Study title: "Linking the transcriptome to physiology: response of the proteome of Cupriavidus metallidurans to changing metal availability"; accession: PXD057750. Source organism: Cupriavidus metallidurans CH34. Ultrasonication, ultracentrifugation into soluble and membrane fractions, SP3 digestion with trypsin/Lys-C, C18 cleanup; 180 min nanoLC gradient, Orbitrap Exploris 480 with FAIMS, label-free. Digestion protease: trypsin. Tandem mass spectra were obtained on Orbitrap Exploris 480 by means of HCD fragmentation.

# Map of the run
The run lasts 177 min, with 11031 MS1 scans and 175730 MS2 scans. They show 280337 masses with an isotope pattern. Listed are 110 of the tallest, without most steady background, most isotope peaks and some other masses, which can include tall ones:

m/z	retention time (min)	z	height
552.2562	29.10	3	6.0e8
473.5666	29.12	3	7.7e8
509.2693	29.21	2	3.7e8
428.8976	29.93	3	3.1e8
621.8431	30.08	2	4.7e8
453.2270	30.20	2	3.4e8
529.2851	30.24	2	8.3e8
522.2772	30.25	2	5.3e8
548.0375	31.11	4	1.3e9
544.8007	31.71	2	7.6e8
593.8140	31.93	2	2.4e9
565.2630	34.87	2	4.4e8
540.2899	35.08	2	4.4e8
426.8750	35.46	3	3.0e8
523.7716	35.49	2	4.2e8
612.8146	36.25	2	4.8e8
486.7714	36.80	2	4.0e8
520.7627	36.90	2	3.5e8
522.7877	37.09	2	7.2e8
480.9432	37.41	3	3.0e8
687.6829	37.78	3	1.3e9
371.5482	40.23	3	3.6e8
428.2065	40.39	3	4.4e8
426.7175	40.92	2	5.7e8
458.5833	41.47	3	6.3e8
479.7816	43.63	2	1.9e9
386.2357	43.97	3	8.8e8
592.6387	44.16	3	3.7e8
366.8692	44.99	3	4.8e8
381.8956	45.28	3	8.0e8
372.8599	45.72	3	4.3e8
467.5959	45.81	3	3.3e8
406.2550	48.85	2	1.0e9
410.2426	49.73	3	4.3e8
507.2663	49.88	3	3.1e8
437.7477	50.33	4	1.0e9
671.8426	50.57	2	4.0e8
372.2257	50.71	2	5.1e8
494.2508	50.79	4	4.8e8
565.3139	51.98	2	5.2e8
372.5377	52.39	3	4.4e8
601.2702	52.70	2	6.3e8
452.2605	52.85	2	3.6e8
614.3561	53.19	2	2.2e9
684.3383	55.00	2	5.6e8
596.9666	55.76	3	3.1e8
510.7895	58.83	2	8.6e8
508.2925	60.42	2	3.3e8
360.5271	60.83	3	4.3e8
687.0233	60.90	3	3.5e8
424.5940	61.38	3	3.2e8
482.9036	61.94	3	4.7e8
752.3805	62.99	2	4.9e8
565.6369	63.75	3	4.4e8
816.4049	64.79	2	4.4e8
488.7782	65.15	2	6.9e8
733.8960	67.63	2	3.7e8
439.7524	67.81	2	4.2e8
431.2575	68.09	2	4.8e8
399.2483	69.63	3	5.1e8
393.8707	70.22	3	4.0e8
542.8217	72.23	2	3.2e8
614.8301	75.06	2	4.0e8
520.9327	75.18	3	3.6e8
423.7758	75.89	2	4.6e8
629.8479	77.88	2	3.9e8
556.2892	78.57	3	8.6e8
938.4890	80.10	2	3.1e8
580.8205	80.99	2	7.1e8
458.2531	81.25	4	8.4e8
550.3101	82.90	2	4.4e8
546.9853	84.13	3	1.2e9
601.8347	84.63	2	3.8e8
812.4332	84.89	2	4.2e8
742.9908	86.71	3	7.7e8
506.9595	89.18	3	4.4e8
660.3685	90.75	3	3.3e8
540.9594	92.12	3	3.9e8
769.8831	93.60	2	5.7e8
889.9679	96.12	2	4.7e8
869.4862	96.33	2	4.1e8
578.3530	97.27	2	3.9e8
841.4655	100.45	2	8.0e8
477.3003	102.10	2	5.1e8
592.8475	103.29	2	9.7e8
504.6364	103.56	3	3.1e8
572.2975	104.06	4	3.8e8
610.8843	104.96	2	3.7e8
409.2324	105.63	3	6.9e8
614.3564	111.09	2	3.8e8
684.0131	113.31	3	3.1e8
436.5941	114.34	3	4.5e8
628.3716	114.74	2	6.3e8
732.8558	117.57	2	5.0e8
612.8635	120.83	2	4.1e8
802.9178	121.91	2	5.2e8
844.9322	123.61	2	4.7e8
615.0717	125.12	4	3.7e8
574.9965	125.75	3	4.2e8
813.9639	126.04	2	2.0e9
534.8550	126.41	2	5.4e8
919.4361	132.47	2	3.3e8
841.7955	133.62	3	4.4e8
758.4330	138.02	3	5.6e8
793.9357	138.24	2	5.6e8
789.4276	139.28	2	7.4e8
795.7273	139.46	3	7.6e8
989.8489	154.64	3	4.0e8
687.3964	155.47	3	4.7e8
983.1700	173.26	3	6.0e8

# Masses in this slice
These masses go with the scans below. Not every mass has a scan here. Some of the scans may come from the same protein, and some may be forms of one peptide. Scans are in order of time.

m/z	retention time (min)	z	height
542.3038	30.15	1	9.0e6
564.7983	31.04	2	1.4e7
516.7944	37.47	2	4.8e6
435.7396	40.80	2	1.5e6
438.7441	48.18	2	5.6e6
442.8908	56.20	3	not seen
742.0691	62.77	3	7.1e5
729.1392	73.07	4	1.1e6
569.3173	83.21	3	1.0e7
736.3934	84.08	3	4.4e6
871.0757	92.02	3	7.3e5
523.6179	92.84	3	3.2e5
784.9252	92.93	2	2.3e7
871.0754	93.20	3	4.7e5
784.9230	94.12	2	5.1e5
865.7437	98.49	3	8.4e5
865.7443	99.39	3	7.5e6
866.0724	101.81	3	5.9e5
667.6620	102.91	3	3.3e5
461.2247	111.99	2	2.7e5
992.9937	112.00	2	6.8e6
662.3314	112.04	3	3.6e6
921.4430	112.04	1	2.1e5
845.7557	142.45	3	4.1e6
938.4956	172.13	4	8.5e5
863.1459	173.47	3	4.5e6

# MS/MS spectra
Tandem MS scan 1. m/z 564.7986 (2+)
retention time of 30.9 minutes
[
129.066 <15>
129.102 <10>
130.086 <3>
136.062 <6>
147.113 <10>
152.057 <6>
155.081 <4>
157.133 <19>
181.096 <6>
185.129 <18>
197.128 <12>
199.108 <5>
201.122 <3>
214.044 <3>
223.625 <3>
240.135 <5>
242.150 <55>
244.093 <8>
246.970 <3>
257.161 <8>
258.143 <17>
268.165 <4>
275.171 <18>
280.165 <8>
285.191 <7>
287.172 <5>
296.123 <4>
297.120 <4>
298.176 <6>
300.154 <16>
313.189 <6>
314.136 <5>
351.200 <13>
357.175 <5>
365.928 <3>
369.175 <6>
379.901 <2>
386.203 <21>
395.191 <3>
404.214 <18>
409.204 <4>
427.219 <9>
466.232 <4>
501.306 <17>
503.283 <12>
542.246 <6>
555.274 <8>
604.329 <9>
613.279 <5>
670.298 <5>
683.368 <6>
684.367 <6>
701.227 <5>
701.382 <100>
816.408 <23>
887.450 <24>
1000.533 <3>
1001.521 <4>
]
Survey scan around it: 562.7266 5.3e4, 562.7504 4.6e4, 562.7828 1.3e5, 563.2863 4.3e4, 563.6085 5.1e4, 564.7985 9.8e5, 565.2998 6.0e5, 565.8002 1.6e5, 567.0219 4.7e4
Match: GALADPTVEQK
P(correct): 99%
Marked peaks: 147.113 = y1, 275.171 = y2, 404.214 = y3, 503.283 = y4, 604.329 = y5, 701.382 = y6, 351.200 = y6(2+), 816.408 = y7, 887.450 = y8, 1000.533 = y9, 129.066 = b2, 242.150 = b3, 313.189 = b4, 129.102 = y1-H2O, 130.086 = y1-NH3, 257.161 = y2-H2O, 258.143 = y2-NH3, 386.203 = y3-H2O, 683.368 = y6-H2O, 285.191 = a4, 157.133 = internal-AL-CO, 181.096 = internal-PT-H2O, 185.129 = internal-AL, 199.108 = internal-PT, 201.122 = internal-TV, 280.165 = internal-PTV-H2O, 296.123 = internal-DPT-H2O, 298.176 = internal-PTV, 300.154 = internal-LAD, 314.136 = internal-DPT, 357.175 = internal-VEQ, 427.219 = internal-PTVE, 555.274 = internal-PTVEQ

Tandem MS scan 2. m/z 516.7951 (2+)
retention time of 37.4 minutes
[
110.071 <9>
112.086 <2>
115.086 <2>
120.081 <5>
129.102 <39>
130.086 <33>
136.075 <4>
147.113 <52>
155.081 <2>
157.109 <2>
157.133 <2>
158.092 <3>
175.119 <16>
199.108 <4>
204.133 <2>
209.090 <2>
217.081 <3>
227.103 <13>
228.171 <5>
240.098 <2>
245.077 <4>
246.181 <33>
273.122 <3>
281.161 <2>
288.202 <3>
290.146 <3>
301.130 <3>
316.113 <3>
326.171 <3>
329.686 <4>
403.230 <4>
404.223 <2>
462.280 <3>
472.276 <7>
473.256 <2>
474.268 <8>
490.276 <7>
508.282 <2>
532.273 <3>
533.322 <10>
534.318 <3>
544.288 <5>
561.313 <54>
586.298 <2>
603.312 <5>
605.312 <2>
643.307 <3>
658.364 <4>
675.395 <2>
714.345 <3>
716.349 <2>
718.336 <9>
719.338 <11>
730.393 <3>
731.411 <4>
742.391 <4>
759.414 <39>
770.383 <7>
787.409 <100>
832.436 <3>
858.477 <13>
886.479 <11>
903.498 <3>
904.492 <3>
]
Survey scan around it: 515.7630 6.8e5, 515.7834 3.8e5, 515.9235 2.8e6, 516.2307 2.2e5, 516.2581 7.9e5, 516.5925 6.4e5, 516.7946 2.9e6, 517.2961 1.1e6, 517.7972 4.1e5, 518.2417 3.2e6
Match: RVSFAPEVK
P(correct): 99%
Marked peaks: 147.113 = y1, 246.181 = y2, 472.276 = y4, 490.276 = b4, 561.313 = b5, 281.161 = b5(2+), 658.364 = b6, 329.686 = b6(2+), 787.409 = b7, 886.479 = b8, 129.102 = y1-H2O, 130.086 = y1-NH3, 228.171 = y2-H2O, 858.477 = y8-H2O, 544.288 = b5-NH3, 770.383 = b7-NH3, 462.280 = a4, 533.322 = a5, 759.414 = a7, 508.282 = prec-NH3(2+), 199.108 = internal-PE-CO, 209.090 = internal-PE-H2O, 227.103 = internal-PE, 326.171 = internal-PEV, 112.086 = imm(R-NH3), 120.081 = imm(F)
Looks chimeric with: KEEQQAIDEAIDR, 3+, precursor 515.59. Ions: 175.119 = y1, 290.146 = y2, 403.230 = y3, 474.268 = y4, 603.312 = y5, 643.307 = b5, 714.345 = b6, 718.336 = y6

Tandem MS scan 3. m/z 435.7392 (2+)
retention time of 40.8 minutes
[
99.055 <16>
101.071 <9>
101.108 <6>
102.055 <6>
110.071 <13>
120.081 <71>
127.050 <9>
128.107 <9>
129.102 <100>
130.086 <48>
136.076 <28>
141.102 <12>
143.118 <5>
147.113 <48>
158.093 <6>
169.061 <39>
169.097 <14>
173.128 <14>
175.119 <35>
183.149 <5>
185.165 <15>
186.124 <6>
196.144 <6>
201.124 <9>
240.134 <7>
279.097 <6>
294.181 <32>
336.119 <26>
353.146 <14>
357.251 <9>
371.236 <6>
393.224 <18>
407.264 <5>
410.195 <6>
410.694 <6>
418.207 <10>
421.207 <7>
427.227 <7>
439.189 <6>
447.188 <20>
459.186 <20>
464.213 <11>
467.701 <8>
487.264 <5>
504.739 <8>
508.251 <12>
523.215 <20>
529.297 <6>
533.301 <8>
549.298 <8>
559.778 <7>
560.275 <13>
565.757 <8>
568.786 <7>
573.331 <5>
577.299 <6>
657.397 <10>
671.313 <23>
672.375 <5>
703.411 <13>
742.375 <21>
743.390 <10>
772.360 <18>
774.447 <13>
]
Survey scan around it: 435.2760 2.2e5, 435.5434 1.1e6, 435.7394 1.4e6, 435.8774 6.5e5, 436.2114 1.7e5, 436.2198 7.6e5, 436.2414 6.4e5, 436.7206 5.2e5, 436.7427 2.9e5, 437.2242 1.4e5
Match: KGYDIFK
P(correct): 99%
Marked peaks: 147.113 = y1, 294.181 = y2, 407.264 = y3, 742.375 = y6, 186.124 = b2, 464.213 = b4, 577.299 = b5, 129.102 = y1-H2O, 130.086 = y1-NH3, 169.097 = b2-NH3, 447.188 = b4-NH3, 560.275 = b5-NH3, 101.108 = a1, 549.298 = a5, 427.227 = prec-NH3(2+), 336.119 = internal-GYD, 120.081 = imm(F), 136.076 = imm(Y)

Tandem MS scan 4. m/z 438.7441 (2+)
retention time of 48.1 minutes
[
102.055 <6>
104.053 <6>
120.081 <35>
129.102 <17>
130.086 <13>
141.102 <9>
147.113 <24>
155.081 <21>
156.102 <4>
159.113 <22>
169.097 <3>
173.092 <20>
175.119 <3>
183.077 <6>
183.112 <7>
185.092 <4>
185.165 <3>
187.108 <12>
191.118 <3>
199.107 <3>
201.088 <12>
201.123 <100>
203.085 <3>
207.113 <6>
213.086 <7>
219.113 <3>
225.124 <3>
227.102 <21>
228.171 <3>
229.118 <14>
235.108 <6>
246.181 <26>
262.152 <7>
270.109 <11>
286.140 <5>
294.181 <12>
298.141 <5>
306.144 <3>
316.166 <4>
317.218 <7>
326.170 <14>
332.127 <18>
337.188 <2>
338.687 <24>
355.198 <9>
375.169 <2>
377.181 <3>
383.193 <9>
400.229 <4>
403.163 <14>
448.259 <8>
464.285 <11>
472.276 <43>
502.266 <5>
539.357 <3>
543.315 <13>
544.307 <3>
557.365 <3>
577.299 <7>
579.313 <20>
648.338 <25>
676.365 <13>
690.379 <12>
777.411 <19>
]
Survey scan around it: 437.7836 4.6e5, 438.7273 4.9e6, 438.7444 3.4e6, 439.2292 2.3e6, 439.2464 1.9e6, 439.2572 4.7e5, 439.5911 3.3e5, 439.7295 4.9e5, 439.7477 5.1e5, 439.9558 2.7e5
Against scan 2, this peptide measures about 156.10 Da lighter. The peaks in common include that scan's y1, y2 and y4. Shifted by that mass: that scan's b6 to 502.266 (b5 here).
Match: VSFAPEVK
P(correct): 99%
Marked peaks: 147.113 = y1, 246.181 = y2, 472.276 = y4, 543.315 = y5, 690.379 = y6, 777.411 = y7, 187.108 = b2, 502.266 = b5, 129.102 = y1-H2O, 130.086 = y1-NH3, 228.171 = y2-H2O, 169.097 = b2-H2O, 316.166 = b3-H2O, 159.113 = a2, 306.144 = internal-SFA, 326.170 = internal-PEV, 102.055 = imm(E), 120.081 = imm(F)
Looks chimeric with: EAPDGLFK, 2+, precursor 438.73. Ions: 201.088 = b2, 294.181 = y2, 298.141 = b3, 464.285 = y4, 579.313 = y5, 676.365 = y6

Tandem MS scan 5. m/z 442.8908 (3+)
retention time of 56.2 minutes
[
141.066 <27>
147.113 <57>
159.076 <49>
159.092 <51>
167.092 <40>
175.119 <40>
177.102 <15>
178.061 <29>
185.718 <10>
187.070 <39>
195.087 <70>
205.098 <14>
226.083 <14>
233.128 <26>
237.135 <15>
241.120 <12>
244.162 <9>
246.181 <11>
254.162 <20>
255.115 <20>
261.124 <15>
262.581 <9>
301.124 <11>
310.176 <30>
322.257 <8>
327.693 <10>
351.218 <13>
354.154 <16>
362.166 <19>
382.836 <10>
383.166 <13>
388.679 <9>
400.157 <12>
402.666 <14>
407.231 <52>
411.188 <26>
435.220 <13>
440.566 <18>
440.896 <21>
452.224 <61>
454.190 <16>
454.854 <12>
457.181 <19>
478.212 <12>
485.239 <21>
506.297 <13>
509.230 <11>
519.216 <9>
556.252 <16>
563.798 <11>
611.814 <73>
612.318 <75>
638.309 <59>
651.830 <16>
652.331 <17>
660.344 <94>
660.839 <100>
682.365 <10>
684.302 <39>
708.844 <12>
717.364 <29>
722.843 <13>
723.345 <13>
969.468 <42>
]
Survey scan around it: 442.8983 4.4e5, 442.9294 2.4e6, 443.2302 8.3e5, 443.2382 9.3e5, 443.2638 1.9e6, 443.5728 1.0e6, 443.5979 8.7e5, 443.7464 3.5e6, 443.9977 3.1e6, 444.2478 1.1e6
Match: GHFDVQHVPYK
P(correct): 99%
Marked peaks: 147.113 = y1, 310.176 = y2, 407.231 = y3, 506.297 = y4, 195.087 = b2, 457.181 = b4, 556.252 = b5, 684.302 = b6, 411.188 = b7(2+), 167.092 = a2

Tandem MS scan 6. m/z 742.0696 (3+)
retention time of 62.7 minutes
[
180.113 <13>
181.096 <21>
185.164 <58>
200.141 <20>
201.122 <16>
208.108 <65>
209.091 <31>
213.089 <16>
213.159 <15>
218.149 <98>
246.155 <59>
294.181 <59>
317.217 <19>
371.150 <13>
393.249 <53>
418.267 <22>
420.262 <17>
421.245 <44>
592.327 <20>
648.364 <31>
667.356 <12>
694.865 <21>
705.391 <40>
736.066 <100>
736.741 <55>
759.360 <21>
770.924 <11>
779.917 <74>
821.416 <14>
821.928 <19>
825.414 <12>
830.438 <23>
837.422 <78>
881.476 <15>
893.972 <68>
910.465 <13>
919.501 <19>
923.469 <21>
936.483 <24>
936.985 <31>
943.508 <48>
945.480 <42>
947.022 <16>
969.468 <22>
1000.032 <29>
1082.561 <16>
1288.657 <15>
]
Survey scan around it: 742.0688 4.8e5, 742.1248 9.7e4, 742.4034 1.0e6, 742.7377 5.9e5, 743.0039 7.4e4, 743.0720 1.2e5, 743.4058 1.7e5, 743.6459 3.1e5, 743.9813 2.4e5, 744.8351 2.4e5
Match: QPIVIDNRPGASGTIGTETVAK
P(correct): 99%
Marked peaks: 218.149 = y2, 317.217 = y3, 418.267 = y4, 648.364 = y6, 705.391 = y7, 919.501 = y9, 1288.657 = y14, 779.917 = y16(2+), 837.422 = y17(2+), 893.972 = y18(2+), 943.508 = y19(2+), 1000.032 = y20(2+), 200.141 = y2-H2O, 201.122 = y2-NH3, 208.108 = b2-H2O, 209.091 = b2-NH3, 420.262 = b4-H2O, 421.245 = b4-NH3, 694.865 = b14-H2O(2+), 830.438 = b17-H2O(2+), 945.480 = b19-H2O(2+), 736.066 = prec-H2O(3+), 185.164 = internal-IV-CO, 213.159 = internal-IV

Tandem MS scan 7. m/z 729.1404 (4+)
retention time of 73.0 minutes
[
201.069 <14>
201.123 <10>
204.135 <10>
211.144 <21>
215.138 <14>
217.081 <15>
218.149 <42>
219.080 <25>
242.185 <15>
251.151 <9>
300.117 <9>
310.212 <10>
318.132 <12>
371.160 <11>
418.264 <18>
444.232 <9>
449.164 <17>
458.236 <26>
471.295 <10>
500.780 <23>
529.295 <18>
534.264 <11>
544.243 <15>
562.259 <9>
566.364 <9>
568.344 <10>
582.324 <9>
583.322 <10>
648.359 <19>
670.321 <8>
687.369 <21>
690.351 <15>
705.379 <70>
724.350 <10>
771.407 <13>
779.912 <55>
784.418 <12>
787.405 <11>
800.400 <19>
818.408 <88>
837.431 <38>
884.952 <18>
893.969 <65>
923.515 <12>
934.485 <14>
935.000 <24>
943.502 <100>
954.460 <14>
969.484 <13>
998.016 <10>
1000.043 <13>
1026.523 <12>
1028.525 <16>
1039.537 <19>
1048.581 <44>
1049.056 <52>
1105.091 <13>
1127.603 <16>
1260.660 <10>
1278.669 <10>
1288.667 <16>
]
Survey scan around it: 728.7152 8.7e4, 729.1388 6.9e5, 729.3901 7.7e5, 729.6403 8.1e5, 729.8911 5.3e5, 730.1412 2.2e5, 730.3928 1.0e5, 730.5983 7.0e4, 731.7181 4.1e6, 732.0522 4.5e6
Relative to scan 6, this peptide measures about 689.35 Da heavier. Recurring here: scan 6's y6, y7, y14, y16(2+), y17(2+), y18(2+), y19(2+) and y20(2+).
Match: MSETLKQPIVIDNRPGASGTIGTETVAK
P(correct): 99%
Marked peaks: 218.149 = y2, 418.264 = y4, 648.359 = y6, 705.379 = y7, 1288.667 = y14, 779.912 = y16(2+), 837.431 = y17(2+), 893.969 = y18(2+), 943.502 = y19(2+), 1000.043 = y20(2+), 1048.581 = y21(2+), 219.080 = b2, 449.164 = b4, 562.259 = b5, 690.351 = b6, 818.408 = b7, 458.236 = b8(2+), 1028.525 = b9, 1127.603 = b10, 998.016 = b19(2+), 1105.091 = b21(2+), 201.123 = y2-NH3, 529.295 = y5-H2O, 687.369 = y7-H2O, 771.407 = y16-NH3(2+), 884.952 = y18-H2O(2+), 934.485 = y19-H2O(2+), 935.000 = y19-NH3(2+), 201.069 = b2-H2O, 544.243 = b5-H2O, 800.400 = b7-H2O, 1039.537 = b20-H2O(2+), 211.144 = internal-PI, 215.138 = internal-TL, 217.081 = internal-SE, 242.185 = internal-LK, 300.117 = internal-SET-H2O, 310.212 = internal-PIV, 318.132 = internal-SET, 471.295 = internal-TLKQ

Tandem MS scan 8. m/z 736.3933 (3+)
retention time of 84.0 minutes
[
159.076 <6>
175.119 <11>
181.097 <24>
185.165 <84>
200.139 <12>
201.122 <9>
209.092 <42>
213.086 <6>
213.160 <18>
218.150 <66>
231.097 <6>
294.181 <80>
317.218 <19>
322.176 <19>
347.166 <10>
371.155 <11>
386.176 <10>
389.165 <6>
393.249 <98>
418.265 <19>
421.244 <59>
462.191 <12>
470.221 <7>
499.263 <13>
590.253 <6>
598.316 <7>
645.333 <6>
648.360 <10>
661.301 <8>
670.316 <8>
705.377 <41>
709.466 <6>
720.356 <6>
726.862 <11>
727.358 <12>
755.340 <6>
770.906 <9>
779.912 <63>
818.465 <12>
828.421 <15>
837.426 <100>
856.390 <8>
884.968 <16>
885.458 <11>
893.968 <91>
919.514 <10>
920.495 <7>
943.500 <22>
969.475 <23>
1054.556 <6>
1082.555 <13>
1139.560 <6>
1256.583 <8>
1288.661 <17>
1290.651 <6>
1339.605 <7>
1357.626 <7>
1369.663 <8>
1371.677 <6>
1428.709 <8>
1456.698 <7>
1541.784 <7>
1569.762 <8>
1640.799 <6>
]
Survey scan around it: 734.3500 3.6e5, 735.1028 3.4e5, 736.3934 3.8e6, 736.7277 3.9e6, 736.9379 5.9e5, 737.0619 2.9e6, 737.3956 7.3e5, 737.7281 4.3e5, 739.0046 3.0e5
Against scan 6, the neutral mass is about 17.03 Da lighter. The peaks in common include that scan's y3, y4, y6, y7, y16(2+), y17(2+), y18(2+) and y19(2+).
Match: [Gln->pyro-Glu]-QPIVIDNRPGASGTIGTETVAK
P(correct): 99%
Marked peaks: 218.150 = y2, 317.218 = y3, 418.265 = y4, 648.360 = y6, 705.377 = y7, 818.465 = y8, 779.912 = y16(2+), 837.426 = y17(2+), 893.968 = y18(2+), 943.500 = y19(2+), 209.092 = b2, 322.176 = b3, 421.244 = b4, 1288.661 = b13, 200.139 = y2-H2O, 201.122 = y2-NH3, 770.906 = y16-H2O(2+), 828.421 = y17-H2O(2+), 884.968 = y18-H2O(2+), 885.458 = y18-NH3(2+), 181.097 = a2, 294.181 = a3, 393.249 = a4, 159.076 = internal-AS, 185.165 = internal-IV-CO, 213.086 = internal-TE-H2O, 213.160 = internal-IV, 231.097 = internal-TE, 386.176 = internal-DNR, 389.165 = internal-GTET, 499.263 = internal-IDNR

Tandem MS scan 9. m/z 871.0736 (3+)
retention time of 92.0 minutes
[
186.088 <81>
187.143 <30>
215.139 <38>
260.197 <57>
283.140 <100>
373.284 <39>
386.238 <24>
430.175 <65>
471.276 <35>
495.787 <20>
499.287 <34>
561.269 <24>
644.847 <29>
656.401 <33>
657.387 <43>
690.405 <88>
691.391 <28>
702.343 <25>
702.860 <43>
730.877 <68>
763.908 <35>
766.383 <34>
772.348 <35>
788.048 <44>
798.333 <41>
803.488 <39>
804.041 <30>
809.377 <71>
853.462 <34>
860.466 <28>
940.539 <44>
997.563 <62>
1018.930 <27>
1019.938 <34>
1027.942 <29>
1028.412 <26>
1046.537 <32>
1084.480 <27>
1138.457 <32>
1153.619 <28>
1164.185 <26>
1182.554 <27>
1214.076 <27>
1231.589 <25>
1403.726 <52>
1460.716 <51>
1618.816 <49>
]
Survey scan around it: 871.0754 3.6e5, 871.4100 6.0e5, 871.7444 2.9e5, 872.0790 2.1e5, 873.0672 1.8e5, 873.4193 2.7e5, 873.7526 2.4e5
Match: ANPGQM[Oxidation]NYTSAGN[Deamidated]GSFGHLSTELLK
P(correct): 85%
Next best: ANP[Oxidation]GQMNYTSAGN[Deamidated]GSFGHLSTELLK, 10%
The peaks do not settle the modification site.
Marked peaks for the leading candidate: 260.197 = y2, 373.284 = y3, 187.143 = y3(2+), 690.405 = y6, 803.488 = y7, 940.539 = y8, 997.563 = y9, 499.287 = y9(2+), 644.847 = y12(2+), 1403.726 = y13, 1460.716 = y14, 730.877 = y14(2+), 766.383 = y15(2+), 1618.816 = y16, 809.377 = y23(3+), 186.088 = b2, 283.140 = b3, 430.175 = internal-PGQM[Oxidation]

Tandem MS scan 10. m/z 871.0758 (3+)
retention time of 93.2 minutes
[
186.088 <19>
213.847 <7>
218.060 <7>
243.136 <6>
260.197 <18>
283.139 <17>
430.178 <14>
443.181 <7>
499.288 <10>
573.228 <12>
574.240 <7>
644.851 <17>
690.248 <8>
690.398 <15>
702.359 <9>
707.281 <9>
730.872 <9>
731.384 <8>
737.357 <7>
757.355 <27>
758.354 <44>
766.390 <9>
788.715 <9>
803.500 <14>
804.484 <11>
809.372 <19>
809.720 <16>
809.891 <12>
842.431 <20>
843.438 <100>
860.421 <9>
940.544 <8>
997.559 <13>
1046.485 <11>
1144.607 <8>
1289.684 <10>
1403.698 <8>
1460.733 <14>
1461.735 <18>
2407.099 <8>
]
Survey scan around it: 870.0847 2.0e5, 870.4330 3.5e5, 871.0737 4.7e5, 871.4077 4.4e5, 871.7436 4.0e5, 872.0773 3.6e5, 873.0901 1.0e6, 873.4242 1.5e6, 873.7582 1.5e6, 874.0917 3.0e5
Same precursor as scan 9. Shared peaks include that scan's y8, y9, y9(2+), y12(2+), y13, y14, y14(2+) and y15(2+).
Match: ANPGQM[Oxidation]NYTSAGN[Deamidated]GSFGHLSTELLK
P(correct): 90%
Marked peaks: 260.197 = y2, 690.398 = y6, 803.500 = y7, 940.544 = y8, 997.559 = y9, 499.288 = y9(2+), 644.851 = y12(2+), 1403.698 = y13, 702.359 = y13(2+), 1460.733 = y14, 730.872 = y14(2+), 766.390 = y15(2+), 809.891 = y16(2+), 860.421 = y17(2+), 186.088 = b2, 283.139 = b3, 430.178 = internal-PGQM[Oxidation], 707.281 = internal-PGQM[Oxidation]NY, 1461.735 = y14 iso1

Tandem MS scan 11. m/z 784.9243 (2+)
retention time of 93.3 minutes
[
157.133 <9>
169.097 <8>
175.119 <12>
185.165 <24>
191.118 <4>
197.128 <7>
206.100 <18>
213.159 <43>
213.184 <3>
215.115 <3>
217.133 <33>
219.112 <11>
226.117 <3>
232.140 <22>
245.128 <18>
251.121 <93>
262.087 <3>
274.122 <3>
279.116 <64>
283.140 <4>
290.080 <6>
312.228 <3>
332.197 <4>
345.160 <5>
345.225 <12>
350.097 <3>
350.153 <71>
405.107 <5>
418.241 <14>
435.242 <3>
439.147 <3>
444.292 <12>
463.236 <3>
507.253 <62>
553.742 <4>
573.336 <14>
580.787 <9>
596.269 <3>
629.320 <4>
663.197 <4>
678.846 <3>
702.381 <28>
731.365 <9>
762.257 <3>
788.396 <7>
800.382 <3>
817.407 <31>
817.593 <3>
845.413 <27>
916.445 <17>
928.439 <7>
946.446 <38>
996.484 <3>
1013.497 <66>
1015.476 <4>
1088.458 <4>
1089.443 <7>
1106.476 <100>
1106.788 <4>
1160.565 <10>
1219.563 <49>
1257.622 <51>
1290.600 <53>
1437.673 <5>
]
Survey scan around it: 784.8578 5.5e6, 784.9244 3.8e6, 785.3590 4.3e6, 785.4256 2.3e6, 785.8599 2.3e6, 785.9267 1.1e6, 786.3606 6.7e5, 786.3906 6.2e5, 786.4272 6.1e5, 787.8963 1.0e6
Match: LVVPFPAGGPTDTAAR
P(correct): 99%
Marked peaks: 175.119 = y1, 418.241 = y4, 731.365 = y7, 788.396 = y8, 845.413 = y9, 916.445 = y10, 1013.497 = y11, 507.253 = y11(2+), 1160.565 = y12, 580.787 = y12(2+), 1257.622 = y13, 629.320 = y13(2+), 678.846 = y14(2+), 213.159 = b2, 312.228 = b3, 996.484 = y11-NH3, 185.165 = a2, 226.117 = internal-PAG, 283.140 = internal-PAGG
Looks chimeric with: MFALC[Carbamidomethyl]EDEEVIGR, 2+, precursor 784.86. Ions: 232.140 = y2, 279.116 = b2, 345.225 = y3, 350.153 = b3, 444.292 = y4, 463.236 = b4, 573.336 = y5, 702.381 = y6, 817.407 = y7, 946.446 = y8, 1106.476 = y9, 1219.563 = y10, 1290.600 = y11, 1437.673 = y12

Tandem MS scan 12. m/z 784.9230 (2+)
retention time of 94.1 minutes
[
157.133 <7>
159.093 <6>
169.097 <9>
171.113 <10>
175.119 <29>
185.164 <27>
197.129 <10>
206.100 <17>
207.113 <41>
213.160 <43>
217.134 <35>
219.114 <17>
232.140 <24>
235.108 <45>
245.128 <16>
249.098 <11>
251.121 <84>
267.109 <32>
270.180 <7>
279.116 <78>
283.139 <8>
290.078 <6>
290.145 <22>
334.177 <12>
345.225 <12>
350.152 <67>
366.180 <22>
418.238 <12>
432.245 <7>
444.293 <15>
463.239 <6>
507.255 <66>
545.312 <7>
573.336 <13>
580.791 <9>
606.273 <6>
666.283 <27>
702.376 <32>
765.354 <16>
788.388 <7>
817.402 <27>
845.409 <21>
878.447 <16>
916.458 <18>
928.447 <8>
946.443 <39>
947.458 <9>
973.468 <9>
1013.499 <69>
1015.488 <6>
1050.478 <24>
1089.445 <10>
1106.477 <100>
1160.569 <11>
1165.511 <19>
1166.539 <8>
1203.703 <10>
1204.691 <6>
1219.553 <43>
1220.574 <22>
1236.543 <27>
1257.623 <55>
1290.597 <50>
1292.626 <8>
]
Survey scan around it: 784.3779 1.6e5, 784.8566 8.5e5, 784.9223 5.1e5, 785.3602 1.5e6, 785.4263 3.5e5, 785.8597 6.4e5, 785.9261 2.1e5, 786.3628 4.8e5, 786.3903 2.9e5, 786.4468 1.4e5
Same precursor as scan 11. Recurring here: that scan's y8, y9, y10, y11, y11(2+), y12, y12(2+) and y13.
Match: LVVPFPAGGPTDTAAR
P(correct): 99%
Marked peaks: 175.119 = y1, 418.238 = y4, 788.388 = y8, 845.409 = y9, 916.458 = y10, 1013.499 = y11, 507.255 = y11(2+), 1160.569 = y12, 580.791 = y12(2+), 1257.623 = y13, 213.160 = b2, 185.164 = a2, 283.139 = internal-PAGG
Looks chimeric with: MFALC[Carbamidomethyl]EDEEVIGR, 2+, precursor 784.86. Ions: 232.140 = y2, 279.116 = b2, 345.225 = y3, 350.152 = b3, 444.293 = y4, 463.239 = b4, 573.336 = y5, 702.376 = y6, 817.402 = y7, 946.443 = y8, 1106.477 = y9, 1290.597 = y11

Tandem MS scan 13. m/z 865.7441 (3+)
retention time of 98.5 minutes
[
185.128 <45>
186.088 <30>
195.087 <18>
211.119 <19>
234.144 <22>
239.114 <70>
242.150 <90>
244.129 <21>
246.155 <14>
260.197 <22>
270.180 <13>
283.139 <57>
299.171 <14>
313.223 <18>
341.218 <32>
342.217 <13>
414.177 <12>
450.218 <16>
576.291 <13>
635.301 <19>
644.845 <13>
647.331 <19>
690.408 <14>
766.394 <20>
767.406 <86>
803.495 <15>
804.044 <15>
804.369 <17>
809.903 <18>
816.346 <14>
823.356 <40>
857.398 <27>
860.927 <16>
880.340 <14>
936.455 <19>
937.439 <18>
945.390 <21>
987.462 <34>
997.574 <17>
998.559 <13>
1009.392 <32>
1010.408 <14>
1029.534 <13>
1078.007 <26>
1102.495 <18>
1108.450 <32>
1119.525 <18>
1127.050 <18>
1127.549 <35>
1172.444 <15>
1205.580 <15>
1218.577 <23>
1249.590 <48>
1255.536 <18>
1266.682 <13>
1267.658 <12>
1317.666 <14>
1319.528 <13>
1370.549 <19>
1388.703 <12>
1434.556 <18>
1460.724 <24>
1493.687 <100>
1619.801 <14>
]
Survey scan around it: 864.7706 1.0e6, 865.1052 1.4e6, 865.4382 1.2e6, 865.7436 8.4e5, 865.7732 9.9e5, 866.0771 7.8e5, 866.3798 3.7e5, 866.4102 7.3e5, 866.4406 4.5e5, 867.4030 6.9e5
Against scan 9, this peptide measures about 15.99 Da lighter. The peaks in common include that scan's b3, y2, y6, y7, y9, y12(2+), y14 and y15(2+).
Match: ANPGQMNYTSAGN[Deamidated]GSFGHLSTELLK
P(correct): 85%
Marked peaks: 260.197 = y2, 690.408 = y6, 803.495 = y7, 997.574 = y9, 644.845 = y12(2+), 1460.724 = y14, 766.394 = y15(2+), 809.903 = y16(2+), 1205.580 = y23(2+), 186.088 = b2, 283.139 = b3, 1119.525 = y21-H2O(2+), 450.218 = b5-H2O, 1434.556 = b15-NH3

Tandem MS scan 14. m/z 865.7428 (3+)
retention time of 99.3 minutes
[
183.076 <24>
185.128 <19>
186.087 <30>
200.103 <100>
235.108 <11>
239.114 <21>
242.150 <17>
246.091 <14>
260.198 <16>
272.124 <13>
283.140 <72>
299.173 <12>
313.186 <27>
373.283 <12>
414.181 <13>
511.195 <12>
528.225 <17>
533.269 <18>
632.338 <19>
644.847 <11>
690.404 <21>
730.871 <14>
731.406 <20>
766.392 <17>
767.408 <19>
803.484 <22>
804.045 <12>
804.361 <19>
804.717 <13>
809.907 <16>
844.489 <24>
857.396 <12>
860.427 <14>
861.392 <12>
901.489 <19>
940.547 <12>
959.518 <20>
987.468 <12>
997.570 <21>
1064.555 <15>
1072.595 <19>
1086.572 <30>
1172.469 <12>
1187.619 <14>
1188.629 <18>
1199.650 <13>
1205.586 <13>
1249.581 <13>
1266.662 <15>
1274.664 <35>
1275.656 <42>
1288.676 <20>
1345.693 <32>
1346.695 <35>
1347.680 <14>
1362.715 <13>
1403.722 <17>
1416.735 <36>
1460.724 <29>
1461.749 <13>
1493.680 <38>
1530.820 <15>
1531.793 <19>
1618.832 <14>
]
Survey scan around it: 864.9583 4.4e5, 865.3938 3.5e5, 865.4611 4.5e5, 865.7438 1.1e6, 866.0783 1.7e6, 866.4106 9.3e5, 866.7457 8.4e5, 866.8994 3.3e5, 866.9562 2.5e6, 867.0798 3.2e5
Same precursor as scan 13. Recurring here: that scan's y6, y7, y9, y12(2+), y14, y15(2+), y16(2+) and y23(2+).
Match: ANPGQMNYTSAGN[Deamidated]GSFGHLSTELLK
P(correct): 98%
Marked peaks: 260.198 = y2, 373.283 = y3, 690.404 = y6, 803.484 = y7, 940.547 = y8, 997.570 = y9, 1288.676 = y12, 644.847 = y12(2+), 1403.722 = y13, 1460.724 = y14, 730.871 = y14(2+), 1531.793 = y15, 766.392 = y15(2+), 1618.832 = y16, 809.907 = y16(2+), 860.427 = y17(2+), 1205.586 = y23(2+), 804.045 = y23(3+), 186.087 = b2, 283.140 = b3, 414.181 = internal-PGQM, 528.225 = internal-PGQMN

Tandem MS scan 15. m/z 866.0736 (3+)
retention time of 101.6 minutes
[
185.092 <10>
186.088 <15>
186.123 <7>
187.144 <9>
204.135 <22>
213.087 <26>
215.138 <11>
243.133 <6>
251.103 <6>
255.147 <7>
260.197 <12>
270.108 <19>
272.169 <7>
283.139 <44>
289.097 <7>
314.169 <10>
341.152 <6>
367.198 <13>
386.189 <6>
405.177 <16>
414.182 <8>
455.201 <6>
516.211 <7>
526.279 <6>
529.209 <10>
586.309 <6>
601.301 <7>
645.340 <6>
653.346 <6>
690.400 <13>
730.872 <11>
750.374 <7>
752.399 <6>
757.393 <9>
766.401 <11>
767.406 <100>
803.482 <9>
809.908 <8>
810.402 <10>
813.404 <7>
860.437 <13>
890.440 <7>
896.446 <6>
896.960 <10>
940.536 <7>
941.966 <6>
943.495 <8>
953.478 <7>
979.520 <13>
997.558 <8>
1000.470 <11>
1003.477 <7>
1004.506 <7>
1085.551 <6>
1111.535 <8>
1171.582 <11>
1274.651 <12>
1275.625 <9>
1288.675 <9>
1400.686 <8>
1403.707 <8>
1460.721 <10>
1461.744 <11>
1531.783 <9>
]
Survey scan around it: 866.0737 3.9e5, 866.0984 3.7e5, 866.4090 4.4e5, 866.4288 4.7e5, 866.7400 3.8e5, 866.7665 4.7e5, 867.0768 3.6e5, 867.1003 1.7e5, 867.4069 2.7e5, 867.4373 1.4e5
Match: ANPGQMNYTSAGN[Deamidated]GSFGHLSTELLK isolated at M+1
P(correct): 90%
Marked peaks: 260.197 = y2, 187.144 = y3(2+), 690.400 = y6, 803.482 = y7, 940.536 = y8, 997.558 = y9, 1288.675 = y12, 1403.707 = y13, 1460.721 = y14, 730.872 = y14(2+), 1531.783 = y15, 766.401 = y15(2+), 809.908 = y16(2+), 860.437 = y17(2+), 941.966 = y18(2+), 186.088 = b2, 283.139 = b3, 757.393 = y15-H2O(2+), 255.147 = a3, 414.182 = internal-PGQM

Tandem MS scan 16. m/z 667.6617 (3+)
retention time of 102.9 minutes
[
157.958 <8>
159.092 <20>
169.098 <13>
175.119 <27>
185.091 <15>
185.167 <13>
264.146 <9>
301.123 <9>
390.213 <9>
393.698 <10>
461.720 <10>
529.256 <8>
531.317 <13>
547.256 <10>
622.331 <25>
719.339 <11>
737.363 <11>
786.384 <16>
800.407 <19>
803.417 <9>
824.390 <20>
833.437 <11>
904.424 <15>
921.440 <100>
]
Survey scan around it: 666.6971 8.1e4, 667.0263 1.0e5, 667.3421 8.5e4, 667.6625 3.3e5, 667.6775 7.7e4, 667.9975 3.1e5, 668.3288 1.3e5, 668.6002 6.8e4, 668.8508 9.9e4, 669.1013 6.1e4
Match: M[Oxidation]LGAGTVASYLPSDQFATR
P(correct): 90%
Marked peaks: 175.119 = y1, 622.331 = y5, 737.363 = y6, 824.390 = y7, 921.440 = y8, 547.256 = b6, 719.339 = y6-H2O, 904.424 = y8-NH3, 786.384 = b9-H2O, 185.091 = internal-PS

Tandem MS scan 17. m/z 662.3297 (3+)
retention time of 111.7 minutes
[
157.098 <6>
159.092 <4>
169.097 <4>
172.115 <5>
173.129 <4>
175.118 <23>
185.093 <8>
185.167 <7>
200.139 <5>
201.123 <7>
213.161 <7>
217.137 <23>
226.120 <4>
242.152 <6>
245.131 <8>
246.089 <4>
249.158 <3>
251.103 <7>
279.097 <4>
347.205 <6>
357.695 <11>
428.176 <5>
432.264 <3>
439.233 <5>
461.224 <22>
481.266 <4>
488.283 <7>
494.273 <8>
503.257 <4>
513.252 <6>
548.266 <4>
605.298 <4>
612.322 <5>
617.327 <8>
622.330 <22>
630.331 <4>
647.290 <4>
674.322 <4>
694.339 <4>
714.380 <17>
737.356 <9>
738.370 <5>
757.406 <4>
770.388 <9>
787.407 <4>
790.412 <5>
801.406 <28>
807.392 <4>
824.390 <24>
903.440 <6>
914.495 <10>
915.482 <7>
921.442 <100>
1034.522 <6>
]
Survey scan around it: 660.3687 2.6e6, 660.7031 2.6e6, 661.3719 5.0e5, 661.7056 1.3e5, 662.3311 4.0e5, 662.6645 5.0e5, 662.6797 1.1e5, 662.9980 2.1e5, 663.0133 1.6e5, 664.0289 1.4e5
Compared with scan 16, this peptide measures about 16.00 Da lighter. The peaks in common include that scan's y1, y5, y6, y7 and y8.
Match: MLGAGTVASYLPSDQFATR
P(correct): 99%
Marked peaks: 175.118 = y1, 347.205 = y3, 494.273 = y4, 622.330 = y5, 737.356 = y6, 824.390 = y7, 921.442 = y8, 461.224 = y8(2+), 1034.522 = y9, 245.131 = b2, 630.331 = b7, 605.298 = y5-NH3, 513.252 = b6-H2O, 612.322 = b7-H2O, 770.388 = b9-H2O, 217.137 = a2, 157.098 = internal-PS-CO, 173.129 = internal-TV-CO, 185.093 = internal-PS, 201.123 = internal-TV, 242.152 = internal-LGA, 251.103 = internal-SY, 428.176 = internal-PSDQ

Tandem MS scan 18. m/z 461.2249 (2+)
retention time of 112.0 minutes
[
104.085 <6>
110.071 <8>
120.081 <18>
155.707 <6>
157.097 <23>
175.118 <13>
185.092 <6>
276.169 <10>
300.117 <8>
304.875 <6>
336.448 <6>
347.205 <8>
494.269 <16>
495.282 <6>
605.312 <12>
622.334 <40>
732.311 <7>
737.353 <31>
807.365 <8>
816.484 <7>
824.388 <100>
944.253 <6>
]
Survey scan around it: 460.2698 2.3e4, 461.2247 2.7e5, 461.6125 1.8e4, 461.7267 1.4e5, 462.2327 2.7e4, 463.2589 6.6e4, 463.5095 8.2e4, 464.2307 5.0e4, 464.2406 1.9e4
Compared with scan 17, the neutral mass is about 1063.53 Da lighter. Shared peaks include that scan's y1, y3, y4, y5, y6 and y7.
Match: PSDQFATR
P(correct): 99%
Marked peaks: 175.118 = y1, 276.169 = y2, 347.205 = y3, 494.269 = y4, 622.334 = y5, 737.353 = y6, 824.388 = y7, 185.092 = b2, 300.117 = b3, 605.312 = y5-NH3, 807.365 = y7-NH3, 157.097 = a2, 120.081 = imm(F)

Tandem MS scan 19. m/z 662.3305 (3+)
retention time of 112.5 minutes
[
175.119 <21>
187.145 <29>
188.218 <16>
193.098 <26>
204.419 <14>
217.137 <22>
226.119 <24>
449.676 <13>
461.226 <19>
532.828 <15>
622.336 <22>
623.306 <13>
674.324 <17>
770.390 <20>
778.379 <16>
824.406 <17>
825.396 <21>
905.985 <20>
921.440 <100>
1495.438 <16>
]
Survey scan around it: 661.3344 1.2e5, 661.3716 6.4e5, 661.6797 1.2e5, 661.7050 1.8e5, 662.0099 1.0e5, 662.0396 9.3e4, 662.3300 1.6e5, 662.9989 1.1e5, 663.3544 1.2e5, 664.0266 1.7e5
Same precursor as scan 17. The peaks in common include that scan's y1, y5, y7, y8 and y8(2+).
Match: MLGAGTVASYLPSDQFATR
P(correct): 90%
Marked peaks: 175.119 = y1, 622.336 = y5, 824.406 = y7, 921.440 = y8, 461.226 = y8(2+), 778.379 = y14(2+), 770.390 = b9-H2O, 217.137 = a2

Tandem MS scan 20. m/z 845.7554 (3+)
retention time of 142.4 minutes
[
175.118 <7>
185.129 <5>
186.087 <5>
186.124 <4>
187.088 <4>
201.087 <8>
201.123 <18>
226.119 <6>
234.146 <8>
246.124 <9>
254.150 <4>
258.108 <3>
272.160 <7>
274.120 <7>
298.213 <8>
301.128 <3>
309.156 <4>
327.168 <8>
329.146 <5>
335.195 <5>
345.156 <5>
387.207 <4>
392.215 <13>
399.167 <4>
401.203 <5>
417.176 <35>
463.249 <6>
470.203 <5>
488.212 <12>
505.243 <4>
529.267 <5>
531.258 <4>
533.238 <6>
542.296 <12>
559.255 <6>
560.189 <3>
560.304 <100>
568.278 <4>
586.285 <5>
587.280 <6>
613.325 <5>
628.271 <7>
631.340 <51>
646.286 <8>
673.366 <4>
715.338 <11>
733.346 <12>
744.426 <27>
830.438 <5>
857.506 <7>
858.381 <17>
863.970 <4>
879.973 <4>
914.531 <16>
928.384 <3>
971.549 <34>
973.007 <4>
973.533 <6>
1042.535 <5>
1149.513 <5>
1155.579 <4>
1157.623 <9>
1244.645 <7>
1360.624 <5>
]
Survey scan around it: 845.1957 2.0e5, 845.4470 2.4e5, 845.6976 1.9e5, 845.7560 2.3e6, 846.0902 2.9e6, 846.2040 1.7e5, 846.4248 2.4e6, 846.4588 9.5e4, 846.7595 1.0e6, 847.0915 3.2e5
Match: TVAEQGFPGFDAASWGGLLAPAGTSK
P(correct): 99%
Marked peaks: 234.146 = y2, 335.195 = y3, 392.215 = y4, 463.249 = y5, 560.304 = y6, 631.340 = y7, 744.426 = y8, 857.506 = y9, 914.531 = y10, 971.549 = y11, 1157.623 = y12, 1244.645 = y13, 201.123 = b2, 272.160 = b3, 401.203 = b4, 529.267 = b5, 586.285 = b6, 733.346 = b7, 1149.513 = b11, 542.296 = y6-H2O, 613.325 = y7-H2O, 254.150 = b3-H2O, 568.278 = b6-H2O, 715.338 = b7-H2O, 1360.624 = b14-H2O, 185.129 = internal-LA, 186.087 = internal-QG, 201.087 = internal-AE, 226.119 = internal-PAG, 246.124 = internal-SW-CO, 258.108 = internal-EQ, 274.120 = internal-SW, 298.213 = internal-LLA, 301.128 = internal-WGG, 327.168 = internal-PAGT, 329.146 = internal-AEQ, 345.156 = internal-ASW, 417.176 = internal-PGFD, 488.212 = internal-PGFDA

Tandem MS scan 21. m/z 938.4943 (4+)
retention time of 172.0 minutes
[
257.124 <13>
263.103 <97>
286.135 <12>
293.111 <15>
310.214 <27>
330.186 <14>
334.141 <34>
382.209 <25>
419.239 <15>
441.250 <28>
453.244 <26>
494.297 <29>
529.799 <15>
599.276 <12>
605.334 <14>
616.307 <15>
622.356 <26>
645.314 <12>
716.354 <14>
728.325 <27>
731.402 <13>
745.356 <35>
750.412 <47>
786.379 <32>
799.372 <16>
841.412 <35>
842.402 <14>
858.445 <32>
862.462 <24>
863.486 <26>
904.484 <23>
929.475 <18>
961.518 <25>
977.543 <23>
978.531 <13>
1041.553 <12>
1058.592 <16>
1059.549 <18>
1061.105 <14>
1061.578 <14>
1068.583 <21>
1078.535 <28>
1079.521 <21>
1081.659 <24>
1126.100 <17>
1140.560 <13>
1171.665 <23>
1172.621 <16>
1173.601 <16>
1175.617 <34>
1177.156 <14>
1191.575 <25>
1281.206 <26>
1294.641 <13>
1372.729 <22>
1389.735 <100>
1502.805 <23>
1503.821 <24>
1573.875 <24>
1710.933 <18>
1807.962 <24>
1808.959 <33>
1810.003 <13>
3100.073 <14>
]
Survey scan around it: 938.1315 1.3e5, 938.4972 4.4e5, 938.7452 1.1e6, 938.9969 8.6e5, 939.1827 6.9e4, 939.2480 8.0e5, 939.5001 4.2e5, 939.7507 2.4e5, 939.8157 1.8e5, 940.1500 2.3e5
Match: DFAPIGNAYELPIVMVVNPHALPDVTNLQQYIAK
P(correct): 99%
Marked peaks: 494.297 = y4, 622.356 = y5, 750.412 = y6, 863.486 = y7, 977.543 = y8, 1389.735 = y12, 1502.805 = y13, 1573.875 = y14, 1710.933 = y15, 1807.962 = y16, 904.484 = y16(2+), 961.518 = y17(2+), 1126.100 = y20(2+), 1175.617 = y21(2+), 263.103 = b2, 334.141 = b3, 786.379 = b8, 1191.575 = b11, 605.334 = y5-NH3, 1061.578 = y9-NH3, 1372.729 = y12-NH3, 1172.621 = b22-H2O(2+), 257.124 = internal-QQ, 293.111 = internal-YE, 310.214 = internal-PIV, 330.186 = internal-VMV, 382.209 = internal-PIGN, 419.239 = internal-PHAL, 441.250 = internal-PIVM, 453.244 = internal-PIGNA, 616.307 = internal-PIGNAY, 1503.821 = y13 iso1, 1808.959 = y16 iso1

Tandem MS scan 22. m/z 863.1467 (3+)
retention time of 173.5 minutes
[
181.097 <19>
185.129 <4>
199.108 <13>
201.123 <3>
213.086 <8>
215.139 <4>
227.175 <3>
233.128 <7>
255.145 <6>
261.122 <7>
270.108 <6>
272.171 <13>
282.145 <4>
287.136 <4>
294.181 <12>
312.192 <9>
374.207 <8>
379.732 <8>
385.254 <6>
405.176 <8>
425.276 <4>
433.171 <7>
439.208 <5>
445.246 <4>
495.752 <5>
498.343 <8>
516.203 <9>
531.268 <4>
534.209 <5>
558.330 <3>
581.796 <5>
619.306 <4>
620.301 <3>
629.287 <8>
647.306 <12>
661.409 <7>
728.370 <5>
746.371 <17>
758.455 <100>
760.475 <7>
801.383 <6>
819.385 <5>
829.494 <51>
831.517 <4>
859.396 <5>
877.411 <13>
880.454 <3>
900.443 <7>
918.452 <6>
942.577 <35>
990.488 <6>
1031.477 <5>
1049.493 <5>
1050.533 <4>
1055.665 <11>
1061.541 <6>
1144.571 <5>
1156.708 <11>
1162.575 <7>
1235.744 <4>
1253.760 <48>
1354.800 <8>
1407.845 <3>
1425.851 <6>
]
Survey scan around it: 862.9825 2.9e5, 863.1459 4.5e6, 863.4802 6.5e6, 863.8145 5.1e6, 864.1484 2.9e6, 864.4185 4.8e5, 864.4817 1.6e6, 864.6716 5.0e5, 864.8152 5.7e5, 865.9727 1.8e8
Match: ATPDGYTIVMLATPTLLAPYLLPR
P(correct): 99%
Marked peaks: 272.171 = y2, 385.254 = y3, 498.343 = y4, 661.409 = y5, 758.455 = y6, 379.732 = y6(2+), 829.494 = y7, 942.577 = y8, 1055.665 = y9, 1156.708 = y10, 1253.760 = y11, 1354.800 = y12, 1425.851 = y13, 819.385 = b8, 918.452 = b9, 1049.493 = b10, 1162.575 = b11, 255.145 = y2-NH3, 1235.744 = y11-H2O, 1407.845 = y13-H2O, 801.383 = b8-H2O, 900.443 = b9-H2O, 1031.477 = b10-H2O, 1144.571 = b11-H2O, 181.097 = internal-TP-H2O, 185.129 = internal-LA, 199.108 = internal-TP, 213.086 = internal-PD, 215.139 = internal-TI, 227.175 = internal-LL, 233.128 = internal-PY-CO, 261.122 = internal-PY, 270.108 = internal-PDG, 294.181 = internal-PTL-H2O, 312.192 = internal-PTL, 374.207 = internal-PYL, 425.276 = internal-PTLL, 433.171 = internal-PDGY, 445.246 = internal-TIVM, 647.306 = internal-PDGYTI

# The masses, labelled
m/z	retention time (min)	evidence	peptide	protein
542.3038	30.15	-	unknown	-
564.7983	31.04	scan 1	GALADPTVEQK	bug
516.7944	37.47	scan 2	RVSFAPEVK	bug
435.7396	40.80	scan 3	KGYDIFK	bug
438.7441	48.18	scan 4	VSFAPEVK	bug
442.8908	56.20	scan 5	GHFDVQHVPYK	bug
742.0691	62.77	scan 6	QPIVIDNRPGASGTIGTETVAK	bug
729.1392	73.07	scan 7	MSETLKQPIVIDNRPGASGTIGTETVAK	bug
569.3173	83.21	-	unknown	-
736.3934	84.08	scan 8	[Gln->pyro-Glu]-QPIVIDNRPGASGTIGTETVAK	bug
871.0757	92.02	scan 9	ANPGQM[Oxidation]NYTSAGN[Deamidated]GSFGHLSTELLK (site uncertain)	bug
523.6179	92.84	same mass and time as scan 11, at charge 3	LVVPFPAGGPTDTAAR	bug
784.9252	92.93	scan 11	LVVPFPAGGPTDTAAR	bug
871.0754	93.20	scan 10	ANPGQM[Oxidation]NYTSAGN[Deamidated]GSFGHLSTELLK	bug
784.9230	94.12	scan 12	LVVPFPAGGPTDTAAR	bug
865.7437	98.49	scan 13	ANPGQMNYTSAGN[Deamidated]GSFGHLSTELLK	bug
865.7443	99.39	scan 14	ANPGQMNYTSAGN[Deamidated]GSFGHLSTELLK	bug
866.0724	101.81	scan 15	ANPGQMNYTSAGN[Deamidated]GSFGHLSTELLK isolated at M+1	bug
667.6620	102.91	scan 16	M[Oxidation]LGAGTVASYLPSDQFATR	bug
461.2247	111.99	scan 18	PSDQFATR	bug
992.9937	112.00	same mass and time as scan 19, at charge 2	MLGAGTVASYLPSDQFATR	bug
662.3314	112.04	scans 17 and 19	MLGAGTVASYLPSDQFATR	bug
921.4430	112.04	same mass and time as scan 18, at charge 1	PSDQFATR	bug
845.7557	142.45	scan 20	TVAEQGFPGFDAASWGGLLAPAGTSK	bug
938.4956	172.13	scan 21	DFAPIGNAYELPIVMVVNPHALPDVTNLQQYIAK	bug
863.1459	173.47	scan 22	ATPDGYTIVMLATPTLLAPYLLPR	bug

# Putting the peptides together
- Scans 1, 2, 3, 4, 5, 6, 7, 8, 9, 10, 11, 12, 13, 14, 15, 16, 17, 18, 19, 20, 21 and 22: 14 peptides of Extra-cytoplasmic Solute Receptor (bug, Q1LK65). These scans cover residues 46-61, 67-159, 162-186, 189-199, 242-276 and 288-317 of its 337 residues.